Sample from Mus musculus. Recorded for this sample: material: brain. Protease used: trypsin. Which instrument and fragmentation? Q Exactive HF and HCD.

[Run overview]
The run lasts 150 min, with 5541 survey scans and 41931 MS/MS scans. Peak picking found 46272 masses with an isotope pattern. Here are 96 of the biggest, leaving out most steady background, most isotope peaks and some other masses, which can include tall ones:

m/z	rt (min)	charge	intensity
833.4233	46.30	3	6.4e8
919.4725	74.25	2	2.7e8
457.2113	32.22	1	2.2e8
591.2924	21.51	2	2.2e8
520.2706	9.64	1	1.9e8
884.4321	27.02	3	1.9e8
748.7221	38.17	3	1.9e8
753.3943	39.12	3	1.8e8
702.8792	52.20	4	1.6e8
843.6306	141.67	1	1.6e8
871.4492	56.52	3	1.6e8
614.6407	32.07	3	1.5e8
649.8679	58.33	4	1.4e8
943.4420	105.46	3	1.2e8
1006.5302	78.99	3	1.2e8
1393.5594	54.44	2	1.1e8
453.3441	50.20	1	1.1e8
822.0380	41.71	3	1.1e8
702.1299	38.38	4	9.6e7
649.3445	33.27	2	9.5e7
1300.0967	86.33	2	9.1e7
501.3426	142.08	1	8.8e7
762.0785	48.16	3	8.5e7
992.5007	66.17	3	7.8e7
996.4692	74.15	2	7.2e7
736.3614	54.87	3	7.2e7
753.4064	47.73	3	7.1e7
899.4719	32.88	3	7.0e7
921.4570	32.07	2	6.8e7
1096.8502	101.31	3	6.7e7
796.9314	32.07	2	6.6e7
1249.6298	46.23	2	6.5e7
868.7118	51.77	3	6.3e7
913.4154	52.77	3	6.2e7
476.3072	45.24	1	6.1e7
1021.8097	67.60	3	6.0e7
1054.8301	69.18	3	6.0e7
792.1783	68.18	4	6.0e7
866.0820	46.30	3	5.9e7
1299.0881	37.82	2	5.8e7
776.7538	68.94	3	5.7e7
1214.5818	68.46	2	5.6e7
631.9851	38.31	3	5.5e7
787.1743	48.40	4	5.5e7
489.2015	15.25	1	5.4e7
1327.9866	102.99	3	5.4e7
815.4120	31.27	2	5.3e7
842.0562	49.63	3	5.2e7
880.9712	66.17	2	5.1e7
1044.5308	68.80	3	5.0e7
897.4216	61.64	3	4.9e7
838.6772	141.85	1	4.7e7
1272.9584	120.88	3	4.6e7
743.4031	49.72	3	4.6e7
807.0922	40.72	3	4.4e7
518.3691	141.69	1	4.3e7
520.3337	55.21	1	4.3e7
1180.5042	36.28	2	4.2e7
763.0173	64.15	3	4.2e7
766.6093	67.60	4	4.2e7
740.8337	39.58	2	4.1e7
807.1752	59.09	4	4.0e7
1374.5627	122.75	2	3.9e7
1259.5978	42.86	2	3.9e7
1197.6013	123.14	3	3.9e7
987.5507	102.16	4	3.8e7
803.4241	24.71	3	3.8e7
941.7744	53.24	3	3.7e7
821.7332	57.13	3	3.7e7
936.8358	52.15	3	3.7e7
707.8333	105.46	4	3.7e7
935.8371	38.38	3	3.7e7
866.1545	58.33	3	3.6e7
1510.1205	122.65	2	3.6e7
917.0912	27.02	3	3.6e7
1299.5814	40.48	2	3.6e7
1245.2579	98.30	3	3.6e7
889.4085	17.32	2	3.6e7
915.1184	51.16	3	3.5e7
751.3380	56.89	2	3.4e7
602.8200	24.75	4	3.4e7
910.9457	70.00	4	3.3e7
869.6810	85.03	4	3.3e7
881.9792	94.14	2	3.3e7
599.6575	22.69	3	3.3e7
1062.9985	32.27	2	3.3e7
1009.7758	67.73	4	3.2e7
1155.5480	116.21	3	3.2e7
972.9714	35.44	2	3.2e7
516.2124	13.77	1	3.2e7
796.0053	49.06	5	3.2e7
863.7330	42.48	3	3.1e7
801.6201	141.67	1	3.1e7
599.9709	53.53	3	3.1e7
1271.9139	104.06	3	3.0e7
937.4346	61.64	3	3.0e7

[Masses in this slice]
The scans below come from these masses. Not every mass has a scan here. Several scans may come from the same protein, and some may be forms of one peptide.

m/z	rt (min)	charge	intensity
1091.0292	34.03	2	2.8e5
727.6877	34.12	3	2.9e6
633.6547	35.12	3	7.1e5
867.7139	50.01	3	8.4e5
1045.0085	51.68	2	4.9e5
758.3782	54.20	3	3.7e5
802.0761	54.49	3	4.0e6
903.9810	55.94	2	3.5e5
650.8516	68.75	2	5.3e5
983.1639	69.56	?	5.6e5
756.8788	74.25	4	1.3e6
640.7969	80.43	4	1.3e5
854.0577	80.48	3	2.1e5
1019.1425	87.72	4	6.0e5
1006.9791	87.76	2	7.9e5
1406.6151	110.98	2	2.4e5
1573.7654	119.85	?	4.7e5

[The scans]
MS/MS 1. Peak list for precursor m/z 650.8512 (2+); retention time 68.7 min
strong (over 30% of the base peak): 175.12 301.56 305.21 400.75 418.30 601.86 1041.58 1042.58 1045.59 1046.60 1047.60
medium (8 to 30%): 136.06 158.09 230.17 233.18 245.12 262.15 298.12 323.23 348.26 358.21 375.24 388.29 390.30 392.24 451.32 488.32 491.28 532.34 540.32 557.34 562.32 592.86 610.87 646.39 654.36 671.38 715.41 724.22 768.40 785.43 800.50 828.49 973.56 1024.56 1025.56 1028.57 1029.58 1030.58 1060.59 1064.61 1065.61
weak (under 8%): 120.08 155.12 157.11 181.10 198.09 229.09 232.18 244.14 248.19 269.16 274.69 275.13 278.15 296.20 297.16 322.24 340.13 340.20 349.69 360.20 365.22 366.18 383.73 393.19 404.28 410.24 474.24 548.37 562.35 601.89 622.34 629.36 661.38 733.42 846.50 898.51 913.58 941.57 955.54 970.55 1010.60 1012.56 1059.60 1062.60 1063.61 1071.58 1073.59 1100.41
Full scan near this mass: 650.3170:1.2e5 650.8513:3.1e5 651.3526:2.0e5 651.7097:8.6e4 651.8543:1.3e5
What it could be:
#1 (+304.21)-LNNS(+79.97)LLSR: almost certain
From: Histamine H2 receptor (Hrh2, P97292)
Fragment ions: 175.12 (y1), 262.15 (y2), 375.24 (y3), 488.32 (y4), 418.30 (b1), 532.34 (b2), 646.39 (b3), 157.11 (y1-H2O), 158.09 (y1-NH3), 244.14 (y2-H2O), 245.12 (y2-NH3), 358.21 (y3-NH3), 557.34 (y5-H3PO4), 671.38 (y6-H3PO4), 785.43 (y7-H3PO4), 629.36 (b3-NH3), 715.41 (b4-H3PO4), 828.49 (b5-H3PO4), 941.57 (b6-H3PO4), 390.30 (a1), 601.86 (precursor-H3PO4++), 305.21 (intact tag)

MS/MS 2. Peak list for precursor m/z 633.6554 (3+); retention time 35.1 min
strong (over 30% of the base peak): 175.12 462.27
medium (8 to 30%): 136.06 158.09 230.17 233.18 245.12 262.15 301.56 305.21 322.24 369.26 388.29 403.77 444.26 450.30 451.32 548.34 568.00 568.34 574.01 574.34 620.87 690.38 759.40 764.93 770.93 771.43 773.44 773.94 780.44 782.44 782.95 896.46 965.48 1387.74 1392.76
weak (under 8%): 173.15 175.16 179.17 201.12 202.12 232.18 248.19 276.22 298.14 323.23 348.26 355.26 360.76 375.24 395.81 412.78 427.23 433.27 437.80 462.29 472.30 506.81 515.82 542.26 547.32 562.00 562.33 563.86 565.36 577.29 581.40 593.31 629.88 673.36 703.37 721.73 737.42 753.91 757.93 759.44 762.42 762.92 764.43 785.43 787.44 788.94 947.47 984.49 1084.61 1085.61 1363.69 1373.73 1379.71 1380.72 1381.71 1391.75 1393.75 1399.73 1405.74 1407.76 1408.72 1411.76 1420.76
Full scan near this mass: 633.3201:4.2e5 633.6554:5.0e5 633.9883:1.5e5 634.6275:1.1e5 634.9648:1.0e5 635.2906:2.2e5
What it could be:
#1 (+304.21)-K(+304.21)S(+79.97)HS(+79.97)LDSLSR with an M+1 precursor: highly likely
From: Coiled-coil domain-containing protein 177 (Ccdc177, Q3UHB8)
Fragment ions: 175.12 (y1), 262.15 (y2), 375.24 (y3), 462.27 (y4), 577.29 (y5), 690.38 (y6), 369.26 (b1++), 158.09 (y1-NH3), 245.12 (y2-NH3), 444.26 (y4-H2O), 673.36 (y6-NH3), 759.40 (y7-H3PO4), 896.46 (y8-H3PO4), 403.77 (b2-H3PO4++), 472.30 (b3-H3PO4++), 305.21 (intact tag)

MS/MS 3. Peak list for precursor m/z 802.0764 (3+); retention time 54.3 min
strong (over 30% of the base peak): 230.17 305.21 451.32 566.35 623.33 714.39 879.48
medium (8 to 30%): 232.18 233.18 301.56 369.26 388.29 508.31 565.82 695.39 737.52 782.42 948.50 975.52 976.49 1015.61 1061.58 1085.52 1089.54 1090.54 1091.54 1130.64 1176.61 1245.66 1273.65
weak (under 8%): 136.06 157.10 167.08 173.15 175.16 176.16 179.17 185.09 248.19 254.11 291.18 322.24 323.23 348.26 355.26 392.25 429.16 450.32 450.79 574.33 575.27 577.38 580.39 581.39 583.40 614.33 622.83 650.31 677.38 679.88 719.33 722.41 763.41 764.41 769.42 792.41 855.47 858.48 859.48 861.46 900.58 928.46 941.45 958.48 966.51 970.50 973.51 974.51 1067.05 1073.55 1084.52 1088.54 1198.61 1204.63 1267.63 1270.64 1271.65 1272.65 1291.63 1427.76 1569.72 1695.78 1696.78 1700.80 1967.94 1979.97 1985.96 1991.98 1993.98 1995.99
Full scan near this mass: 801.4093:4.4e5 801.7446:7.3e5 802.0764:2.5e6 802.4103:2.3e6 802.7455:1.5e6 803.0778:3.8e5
What it could be:
#1 (+304.21)-K(+304.21)YDDDIS(+79.97)PSEDK(+304.21): almost certain
From: Kinesin light chain 1 (Klc1, O88447)
Fragment ions: 451.32 (y1), 566.35 (y2), 695.39 (y3), 782.42 (y4), 879.48 (y5), 737.52 (b1), 369.26 (b1++), 900.58 (b2), 450.79 (b2++), 1015.61 (b3), 508.31 (b3++), 1130.64 (b4), 565.82 (b4++), 1245.66 (b5), 623.33 (b5++), 679.88 (b6++), 677.38 (y3-H2O), 764.41 (y4-H2O), 861.46 (y5-H2O), 948.50 (y6-H3PO4), 1061.58 (y7-H3PO4), 1176.61 (y8-H3PO4), 1291.63 (y9-H3PO4), 1569.72 (y11-H3PO4), 614.33 (b5-H2O++), 1427.76 (b7-H3PO4), 714.39 (b7-H3PO4++), 928.46 (b11-H3PO4++), 769.42 (precursor-H3PO4+++), 157.10 (internal PS-CO), 167.08 (internal PS-H2O), 185.09 (internal PS), 429.16 (internal PSED), 305.21 (intact tag)

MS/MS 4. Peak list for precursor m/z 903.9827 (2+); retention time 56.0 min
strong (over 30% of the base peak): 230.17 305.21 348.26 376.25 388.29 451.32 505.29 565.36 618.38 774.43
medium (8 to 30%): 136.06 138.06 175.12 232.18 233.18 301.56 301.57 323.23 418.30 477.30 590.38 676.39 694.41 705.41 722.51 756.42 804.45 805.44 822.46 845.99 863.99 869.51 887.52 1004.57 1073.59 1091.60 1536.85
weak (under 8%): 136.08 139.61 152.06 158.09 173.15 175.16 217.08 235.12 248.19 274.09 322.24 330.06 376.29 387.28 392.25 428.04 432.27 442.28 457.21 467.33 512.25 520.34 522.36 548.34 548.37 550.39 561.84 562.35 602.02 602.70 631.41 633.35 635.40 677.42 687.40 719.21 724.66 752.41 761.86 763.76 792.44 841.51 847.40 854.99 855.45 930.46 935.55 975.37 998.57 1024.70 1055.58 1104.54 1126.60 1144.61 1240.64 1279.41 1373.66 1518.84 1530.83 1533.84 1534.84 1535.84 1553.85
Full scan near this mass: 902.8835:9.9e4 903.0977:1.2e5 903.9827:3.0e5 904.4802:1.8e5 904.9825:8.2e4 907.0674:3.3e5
What it could be:
#1 (+304.21)-AEISS(+79.97)IQENK(+304.21): almost certain
From: Ankycorbin (Rai14, Q9EP71)
Fragment ions: 451.32 (y1), 565.36 (y2), 694.41 (y3), 822.46 (y4), 935.55 (y5), 376.25 (b1), 505.29 (b2), 618.38 (b3), 705.41 (b4), 548.34 (y2-NH3), 676.39 (y3-H2O), 804.45 (y4-H2O), 805.44 (y4-NH3), 1004.57 (y6-H3PO4), 1091.60 (y7-H3PO4), 687.40 (b4-H2O), 774.43 (b5-H3PO4), 887.52 (b6-H3PO4), 1144.61 (b8-H3PO4), 348.26 (a1), 477.30 (a2), 590.38 (a3), 677.42 (a4), 854.99 (precursor-H3PO4++), 305.21 (intact tag)

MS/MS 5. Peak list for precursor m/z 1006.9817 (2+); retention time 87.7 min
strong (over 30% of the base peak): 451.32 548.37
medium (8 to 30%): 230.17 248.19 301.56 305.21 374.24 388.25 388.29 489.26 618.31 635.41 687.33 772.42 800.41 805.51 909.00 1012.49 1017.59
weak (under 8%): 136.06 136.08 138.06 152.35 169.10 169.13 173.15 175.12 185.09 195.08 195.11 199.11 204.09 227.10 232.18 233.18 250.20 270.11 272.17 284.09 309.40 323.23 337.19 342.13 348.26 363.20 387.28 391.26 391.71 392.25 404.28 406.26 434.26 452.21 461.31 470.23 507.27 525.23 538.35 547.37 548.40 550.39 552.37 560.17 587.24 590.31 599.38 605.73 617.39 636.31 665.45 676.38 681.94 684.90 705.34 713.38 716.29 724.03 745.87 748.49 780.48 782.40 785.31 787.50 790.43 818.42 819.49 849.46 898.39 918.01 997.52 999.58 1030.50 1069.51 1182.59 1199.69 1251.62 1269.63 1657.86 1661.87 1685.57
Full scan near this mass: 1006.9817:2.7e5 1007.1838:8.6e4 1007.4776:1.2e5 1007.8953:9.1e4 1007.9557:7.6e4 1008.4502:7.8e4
What it could be:
#1 (+304.21)-S(+79.97)DES(+79.97)LPDGLSPK(+304.21): almost certain
From: RING finger protein 214 (Rnf214, Q8BFU3)
Fragment ions: 451.32 (y1), 548.37 (y2), 635.41 (y3), 748.49 (y4), 805.51 (y5), 1017.59 (y7), 587.24 (b2), 716.29 (b3), 617.39 (y3-H2O), 787.50 (y5-H2O), 999.58 (y7-H2O), 1199.69 (y9-H3PO4), 489.26 (b2-H3PO4), 618.31 (b3-H3PO4), 785.31 (b4-H3PO4), 898.39 (b5-H3PO4), 270.11 (internal PDG), 470.23 (internal PDGLS), 305.21 (intact tag)

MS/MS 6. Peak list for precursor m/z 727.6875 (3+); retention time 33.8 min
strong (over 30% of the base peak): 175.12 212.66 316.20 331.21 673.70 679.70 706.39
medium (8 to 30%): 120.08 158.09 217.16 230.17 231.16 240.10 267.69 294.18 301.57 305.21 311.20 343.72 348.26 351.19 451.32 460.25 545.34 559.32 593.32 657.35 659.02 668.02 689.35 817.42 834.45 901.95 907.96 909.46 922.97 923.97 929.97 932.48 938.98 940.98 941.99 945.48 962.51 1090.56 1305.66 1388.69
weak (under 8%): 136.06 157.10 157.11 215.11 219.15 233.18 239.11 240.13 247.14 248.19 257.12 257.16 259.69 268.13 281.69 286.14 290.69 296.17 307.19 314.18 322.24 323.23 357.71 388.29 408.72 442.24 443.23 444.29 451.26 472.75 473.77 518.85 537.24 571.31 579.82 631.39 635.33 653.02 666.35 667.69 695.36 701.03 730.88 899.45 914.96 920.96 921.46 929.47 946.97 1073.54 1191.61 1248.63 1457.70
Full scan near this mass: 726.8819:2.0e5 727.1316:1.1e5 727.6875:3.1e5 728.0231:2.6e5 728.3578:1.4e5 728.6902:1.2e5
What it could be:
#1 (+304.21)-RTS(+79.97)M(+15.99)GGTQQQFVEGVR: almost certain
From: Catenin beta-1 (Ctnnb1, Q02248)
Fragment ions: 175.12 (y1), 331.21 (y3), 460.25 (y4), 559.32 (y5), 706.39 (y6), 834.45 (y7), 962.51 (y8), 1090.56 (y9), 1191.61 (y10), 1248.63 (y11), 1305.66 (y12), 231.16 (b1++), 281.69 (b2++), 157.11 (y1-H2O), 158.09 (y1-NH3), 257.16 (y2-NH3), 314.18 (y3-NH3), 442.24 (y4-H2O), 443.23 (y4-NH3), 817.42 (y7-NH3), 408.72 (y7-H2O++), 945.48 (y8-NH3), 472.75 (y8-H2O++), 1073.54 (y9-NH3), 1388.69 (y13-CH4SO), 545.34 (b2-NH3), 631.39 (b3-H3PO4), 316.20 (b3-H3PO4++), 537.24 (b7-H2O++), 157.10 (internal GV), 219.15 (internal FV-CO), 247.14 (internal FV), 257.12 (internal QQ), 268.13 (internal VEG-H2O), 286.14 (internal VEG), 120.08 (immonium F), 305.21 (intact tag)

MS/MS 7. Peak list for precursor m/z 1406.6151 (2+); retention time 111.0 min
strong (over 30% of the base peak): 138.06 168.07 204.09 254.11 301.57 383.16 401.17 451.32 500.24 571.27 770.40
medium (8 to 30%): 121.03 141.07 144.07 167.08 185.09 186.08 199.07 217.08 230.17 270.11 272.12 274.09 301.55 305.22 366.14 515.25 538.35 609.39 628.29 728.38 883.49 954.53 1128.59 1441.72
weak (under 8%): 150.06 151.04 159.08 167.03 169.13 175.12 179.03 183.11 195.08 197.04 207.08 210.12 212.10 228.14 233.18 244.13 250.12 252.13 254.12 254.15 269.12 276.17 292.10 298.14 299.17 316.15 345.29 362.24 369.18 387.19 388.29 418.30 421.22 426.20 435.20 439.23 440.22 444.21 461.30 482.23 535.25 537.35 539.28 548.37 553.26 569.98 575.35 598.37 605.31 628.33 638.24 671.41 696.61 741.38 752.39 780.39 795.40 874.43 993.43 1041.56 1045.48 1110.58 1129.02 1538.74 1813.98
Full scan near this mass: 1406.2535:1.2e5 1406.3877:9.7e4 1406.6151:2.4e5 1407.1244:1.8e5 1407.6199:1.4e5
What it could be:
#1 [+42.0106]-AASEVAGLGAGT[+79.9663]PS[+79.9663]PSESSALC[+58.0055]ASK[+304.2071]: highly likely
From: RING finger protein 214 (Rnf214, Q8BFU3)
Fragment ions: 451.32 (y1), 538.35 (y2), 609.39 (y3), 770.40 (y4), 883.49 (y5), 954.53 (y6), 1041.56 (y7), 1128.59 (y8), 1441.72 (y11), 185.09 (b2), 272.12 (b3), 401.17 (b4), 500.24 (b5), 571.27 (b6), 628.29 (b7), 741.38 (b8), 752.39 (y4-H2O), 1110.58 (y8-H2O), 167.08 (b2-H2O), 254.11 (b3-H2O), 383.16 (b4-H2O), 482.23 (b5-H2O), 553.26 (b6-H2O), 780.39 (b9-H2O), 244.13 (a3), 141.07 (internal AS-H2O), 159.08 (internal AS), 199.07 (internal SE-H2O), 217.08 (internal SE), 228.14 (internal VAG), 298.14 (internal SEV-H2O), 299.17 (internal AGLG), 316.15 (internal SEV), 387.19 (internal ASEV), 305.22 (intact tag)

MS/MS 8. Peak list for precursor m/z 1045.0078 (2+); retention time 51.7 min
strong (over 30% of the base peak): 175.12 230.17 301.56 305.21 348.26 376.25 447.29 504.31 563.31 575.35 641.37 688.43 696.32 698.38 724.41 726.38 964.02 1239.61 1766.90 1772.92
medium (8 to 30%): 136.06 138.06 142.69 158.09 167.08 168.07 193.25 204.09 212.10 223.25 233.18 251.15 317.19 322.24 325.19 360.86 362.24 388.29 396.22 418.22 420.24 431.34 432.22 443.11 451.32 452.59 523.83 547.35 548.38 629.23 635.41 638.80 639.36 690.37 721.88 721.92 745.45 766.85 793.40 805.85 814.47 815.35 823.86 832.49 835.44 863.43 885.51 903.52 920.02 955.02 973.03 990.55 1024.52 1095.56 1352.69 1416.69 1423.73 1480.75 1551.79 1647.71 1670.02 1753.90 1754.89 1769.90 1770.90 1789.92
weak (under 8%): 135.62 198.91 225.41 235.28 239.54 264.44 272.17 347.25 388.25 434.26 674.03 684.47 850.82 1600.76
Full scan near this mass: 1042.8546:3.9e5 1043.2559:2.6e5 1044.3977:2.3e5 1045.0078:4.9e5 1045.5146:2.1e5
What it could be:
#1 (+304.21)-AAGALGSASS(+79.97)GSM(+15.99)PNLAAR: about even
#2 (+304.21)-AAGALGSASSGS(+79.97)M(+15.99)PNLAAR: about even
From: FERM domain-containing protein 4A (Frmd4a, Q8BIE6)
Fragment ions, taking the likeliest candidate: 175.12 (y1), 317.19 (y3), 641.37 (y6), 376.25 (b1), 447.29 (b2), 504.31 (b3), 575.35 (b4), 688.43 (b5), 745.45 (b6), 832.49 (b7), 903.52 (b8), 990.55 (b9), 158.09 (y1-NH3), 724.41 (y7-CH4SO), 1416.69 (y15-H3PO4), 814.47 (b7-H2O), 885.51 (b8-H2O), 348.26 (a1), 547.35 (a4), 325.19 (internal PNL), 396.22 (internal PNLA), 305.21 (intact tag)

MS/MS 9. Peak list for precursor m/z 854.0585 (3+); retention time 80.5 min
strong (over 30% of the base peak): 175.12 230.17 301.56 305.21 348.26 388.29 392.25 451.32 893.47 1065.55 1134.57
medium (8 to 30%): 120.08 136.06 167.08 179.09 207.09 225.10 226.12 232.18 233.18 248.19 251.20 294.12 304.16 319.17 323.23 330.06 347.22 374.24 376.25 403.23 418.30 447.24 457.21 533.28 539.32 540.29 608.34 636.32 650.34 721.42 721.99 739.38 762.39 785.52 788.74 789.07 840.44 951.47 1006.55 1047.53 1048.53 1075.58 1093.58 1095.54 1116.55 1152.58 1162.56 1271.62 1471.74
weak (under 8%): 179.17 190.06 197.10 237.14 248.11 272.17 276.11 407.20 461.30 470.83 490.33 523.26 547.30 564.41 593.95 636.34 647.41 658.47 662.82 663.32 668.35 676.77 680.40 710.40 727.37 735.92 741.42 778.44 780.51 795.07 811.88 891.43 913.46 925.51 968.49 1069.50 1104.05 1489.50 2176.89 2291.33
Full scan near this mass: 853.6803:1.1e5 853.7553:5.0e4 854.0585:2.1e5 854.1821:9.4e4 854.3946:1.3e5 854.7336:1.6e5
What it could be:
#1 (+304.21)-SFS(+79.97)LGDLSHS(+79.97)PQTAQHVER: almost certain
From: Coiled-coil domain-containing protein 177 (Ccdc177, Q3UHB8)
Fragment ions: 175.12 (y1), 304.16 (y2), 403.23 (y3), 540.29 (y4), 668.35 (y5), 739.38 (y6), 840.44 (y7), 968.49 (y8), 1065.55 (y9), 533.28 (y9++), 392.25 (b1), 539.32 (b2), 523.26 (y4-NH3), 650.34 (y5-H2O), 951.47 (y8-NH3), 1047.53 (y9-H2O), 1048.53 (y9-NH3), 1134.57 (y10-H3PO4), 1271.62 (y11-H3PO4), 636.32 (y11-H3PO4++), 1471.74 (y13-H3PO4), 608.34 (b3-H3PO4), 721.42 (b4-H3PO4), 778.44 (b5-H3PO4), 893.47 (b6-H3PO4), 1006.55 (b7-H3PO4), 1093.58 (b8-H3PO4), 811.88 (b12-H3PO4++), 197.10 (internal SH-CO), 207.09 (internal SH-H2O), 225.10 (internal SH), 226.12 (internal PQ), 237.14 (internal HV), 663.32 (internal PQTAQH), 120.08 (immonium F), 305.21 (intact tag)

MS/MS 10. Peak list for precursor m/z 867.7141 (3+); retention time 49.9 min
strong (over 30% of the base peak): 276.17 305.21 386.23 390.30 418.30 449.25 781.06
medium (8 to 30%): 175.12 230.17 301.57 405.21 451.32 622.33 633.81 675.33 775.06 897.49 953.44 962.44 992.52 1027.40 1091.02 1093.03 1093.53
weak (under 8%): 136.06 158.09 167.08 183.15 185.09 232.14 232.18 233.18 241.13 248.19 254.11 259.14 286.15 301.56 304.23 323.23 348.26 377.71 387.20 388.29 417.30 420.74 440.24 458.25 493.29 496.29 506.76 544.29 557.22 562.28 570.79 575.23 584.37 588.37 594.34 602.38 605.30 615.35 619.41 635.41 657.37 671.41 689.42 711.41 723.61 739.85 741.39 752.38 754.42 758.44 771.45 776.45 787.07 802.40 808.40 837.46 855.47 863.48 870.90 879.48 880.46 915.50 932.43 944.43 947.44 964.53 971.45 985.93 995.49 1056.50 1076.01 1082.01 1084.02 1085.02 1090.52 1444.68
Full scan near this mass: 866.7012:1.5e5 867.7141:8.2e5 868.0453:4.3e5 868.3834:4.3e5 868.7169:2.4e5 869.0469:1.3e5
What it could be:
#1 (+304.21)-LPSSSSEM(+15.99)GS(+79.97)QDGS(+79.97)PLRETR: almost certain
From: Glutathione hydrolase 7 (Ggt7, Q99JP7)
Fragment ions: 175.12 (y1), 276.17 (y2), 405.21 (y3), 771.45 (y6), 386.23 (y6++), 418.30 (b1), 602.38 (b3), 689.42 (b4), 776.45 (b5), 863.48 (b6), 992.52 (b7), 158.09 (y1-NH3), 259.14 (y2-NH3), 387.20 (y3-H2O), 544.29 (y4-NH3), 657.37 (y5-NH3), 754.42 (y6-NH3), 377.71 (y6-NH3++), 420.74 (y7-H3PO4++), 897.49 (y8-H3PO4), 449.25 (y8-H3PO4++), 506.76 (y9-H3PO4++), 570.79 (y10-H3PO4++), 584.37 (b3-H2O), 671.41 (b4-H2O), 758.44 (b5-H2O), 390.30 (a1), 964.53 (a7), 167.08 (internal PS-H2O), 185.09 (internal PS), 286.15 (internal RE), 496.29 (internal PLRE), 575.23 (internal PSSSSE), 305.21 (intact tag)

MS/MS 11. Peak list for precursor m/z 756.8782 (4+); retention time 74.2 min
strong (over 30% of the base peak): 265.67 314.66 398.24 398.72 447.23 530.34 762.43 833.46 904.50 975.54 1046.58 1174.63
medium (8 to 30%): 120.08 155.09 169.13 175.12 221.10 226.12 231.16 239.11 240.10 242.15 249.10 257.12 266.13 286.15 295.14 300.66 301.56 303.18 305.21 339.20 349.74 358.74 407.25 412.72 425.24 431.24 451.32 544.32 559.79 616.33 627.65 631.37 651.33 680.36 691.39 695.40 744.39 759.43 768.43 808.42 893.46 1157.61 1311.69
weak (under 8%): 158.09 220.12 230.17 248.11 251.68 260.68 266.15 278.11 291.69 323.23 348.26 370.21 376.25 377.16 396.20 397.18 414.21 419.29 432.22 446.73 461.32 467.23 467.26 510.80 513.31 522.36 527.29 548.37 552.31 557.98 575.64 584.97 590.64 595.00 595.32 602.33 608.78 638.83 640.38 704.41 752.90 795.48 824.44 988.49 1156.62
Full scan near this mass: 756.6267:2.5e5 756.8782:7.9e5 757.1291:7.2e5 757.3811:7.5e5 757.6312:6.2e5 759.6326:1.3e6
What it could be:
#1 (+304.21)-RS(+79.97)PVS(+79.97)PQLQQQHQAAAAAFLQQR: almost certain
From: Cytoplasmic polyadenylation element-binding protein 2 (Cpeb2, Q812E0)
Fragment ions: 175.12 (y1), 303.18 (y2), 431.24 (y3), 544.32 (y4), 691.39 (y5), 762.43 (y6), 833.46 (y7), 904.50 (y8), 975.54 (y9), 1046.58 (y10), 1174.63 (y11), 1311.69 (y12), 461.32 (b1), 231.16 (b1++), 314.66 (b2++), 824.44 (b4), 412.72 (b4++), 608.78 (b7++), 158.09 (y1-NH3), 286.15 (y2-NH3), 414.21 (y3-NH3), 527.29 (y4-NH3), 1157.61 (y11-NH3), 530.34 (b2-H3PO4), 265.67 (b2-H3PO4++), 893.46 (b5-H3PO4), 447.23 (b5-H3PO4++), 559.79 (b7-H3PO4++), 616.33 (b8-H3PO4++), 680.36 (b9-H3PO4++), 744.39 (b10-H3PO4++), 808.42 (b11-H3PO4++), 226.12 (internal PQ), 242.15 (internal QL), 257.12 (internal QQ), 266.13 (internal QH), 339.20 (internal PQL), 370.21 (internal QLQ), 467.26 (internal PQLQ), 595.32 (internal PQLQQ), 120.08 (immonium F), 305.21 (intact tag)

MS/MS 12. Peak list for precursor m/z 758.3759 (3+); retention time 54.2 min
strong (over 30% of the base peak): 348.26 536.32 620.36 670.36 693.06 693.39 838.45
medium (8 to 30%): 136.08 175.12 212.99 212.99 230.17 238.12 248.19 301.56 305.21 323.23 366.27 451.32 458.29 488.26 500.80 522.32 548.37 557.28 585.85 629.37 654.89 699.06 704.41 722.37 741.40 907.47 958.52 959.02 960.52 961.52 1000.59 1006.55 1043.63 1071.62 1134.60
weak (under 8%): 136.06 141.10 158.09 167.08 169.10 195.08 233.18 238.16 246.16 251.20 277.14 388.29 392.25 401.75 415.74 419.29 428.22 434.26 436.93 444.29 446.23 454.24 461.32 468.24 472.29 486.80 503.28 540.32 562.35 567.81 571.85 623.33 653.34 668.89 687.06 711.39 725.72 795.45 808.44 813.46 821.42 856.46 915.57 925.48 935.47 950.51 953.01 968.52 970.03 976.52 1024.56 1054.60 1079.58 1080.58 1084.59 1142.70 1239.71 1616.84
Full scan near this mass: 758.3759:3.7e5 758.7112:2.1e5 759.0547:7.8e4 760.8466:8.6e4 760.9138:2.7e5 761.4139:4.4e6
What it could be:
#1 (+304.21)-RPAGGSLGAVS(+79.97)PALS(+79.97)GGQAR: almost certain
From: Ras-related protein Rab-12 (Rab12, P35283)
Fragment ions: 175.12 (y1), 246.16 (y2), 488.26 (y5), 461.32 (b1), 415.74 (b6++), 472.29 (b7++), 1000.59 (b8), 500.80 (b8++), 1071.62 (b9), 536.32 (b9++), 585.85 (b10++), 158.09 (y1-NH3), 557.28 (y6-H3PO4), 670.36 (y7-H3PO4), 741.40 (y8-H3PO4), 838.45 (y9-H3PO4), 813.46 (b6-NH3), 1054.60 (b9-NH3), 1239.71 (b11-H3PO4), 620.36 (b11-H3PO4++), 668.89 (b12-H3PO4++), 704.41 (b13-H3PO4++), 1043.63 (a9), 725.72 (precursor-H3PO4+++), 305.21 (intact tag)

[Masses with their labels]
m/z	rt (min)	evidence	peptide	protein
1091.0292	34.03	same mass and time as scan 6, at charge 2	(+304.21)-RTS(+79.97)M(+15.99)GGTQQQFVEGVR	Ctnnb1
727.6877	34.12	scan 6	(+304.21)-RTS(+79.97)M(+15.99)GGTQQQFVEGVR	Ctnnb1
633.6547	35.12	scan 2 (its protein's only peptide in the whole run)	(+304.21)-K(+304.21)S(+79.97)HS(+79.97)LDSLSR with an M+1 precursor	Ccdc177 (rests on one peptide)
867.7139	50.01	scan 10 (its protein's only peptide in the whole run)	(+304.21)-LPSSSSEM(+15.99)GS(+79.97)QDGS(+79.97)PLRETR	Ggt7 (rests on one peptide)
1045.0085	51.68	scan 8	(+304.21)-AAGALGSASS(+79.97)GSM(+15.99)PNLAAR (site uncertain)	Frmd4a
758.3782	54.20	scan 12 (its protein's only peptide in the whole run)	(+304.21)-RPAGGSLGAVS(+79.97)PALS(+79.97)GGQAR	Rab12 (rests on one peptide)
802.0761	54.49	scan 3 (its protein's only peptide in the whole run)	(+304.21)-K(+304.21)YDDDIS(+79.97)PSEDK(+304.21)	Klc1 (rests on one peptide)
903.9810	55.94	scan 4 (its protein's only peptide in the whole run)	(+304.21)-AEISS(+79.97)IQENK(+304.21)	Rai14 (rests on one peptide)
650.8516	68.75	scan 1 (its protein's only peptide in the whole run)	(+304.21)-LNNS(+79.97)LLSR	Hrh2 (rests on one peptide)
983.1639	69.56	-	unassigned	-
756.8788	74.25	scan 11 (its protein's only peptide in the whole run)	(+304.21)-RS(+79.97)PVS(+79.97)PQLQQQHQAAAAAFLQQR	Cpeb2 (rests on one peptide)
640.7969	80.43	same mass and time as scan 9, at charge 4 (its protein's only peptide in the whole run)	(+304.21)-SFS(+79.97)LGDLSHS(+79.97)PQTAQHVER	Ccdc177 (rests on one peptide)
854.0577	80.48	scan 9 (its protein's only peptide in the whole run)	(+304.21)-SFS(+79.97)LGDLSHS(+79.97)PQTAQHVER	Ccdc177 (rests on one peptide)
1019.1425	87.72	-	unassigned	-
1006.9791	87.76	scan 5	(+304.21)-S(+79.97)DES(+79.97)LPDGLSPK(+304.21)	Rnf214
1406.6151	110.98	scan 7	[+42.0106]-AASEVAGLGAGT[+79.9663]PS[+79.9663]PSESSALC[+58.0055]ASK[+304.2071]	Rnf214
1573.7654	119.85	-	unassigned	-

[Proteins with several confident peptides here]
- Scans 2 and 9: 2 peptides of Coiled-coil domain-containing protein 177 (Ccdc177, Q3UHB8). These scans cover residues 228-237 and 301-319 of its 706 residues.
- Scans 5 and 7: 2 peptides of RING finger protein 214 (Rnf214, Q8BFU3). These scans cover residues 2-38 of its 668 residues.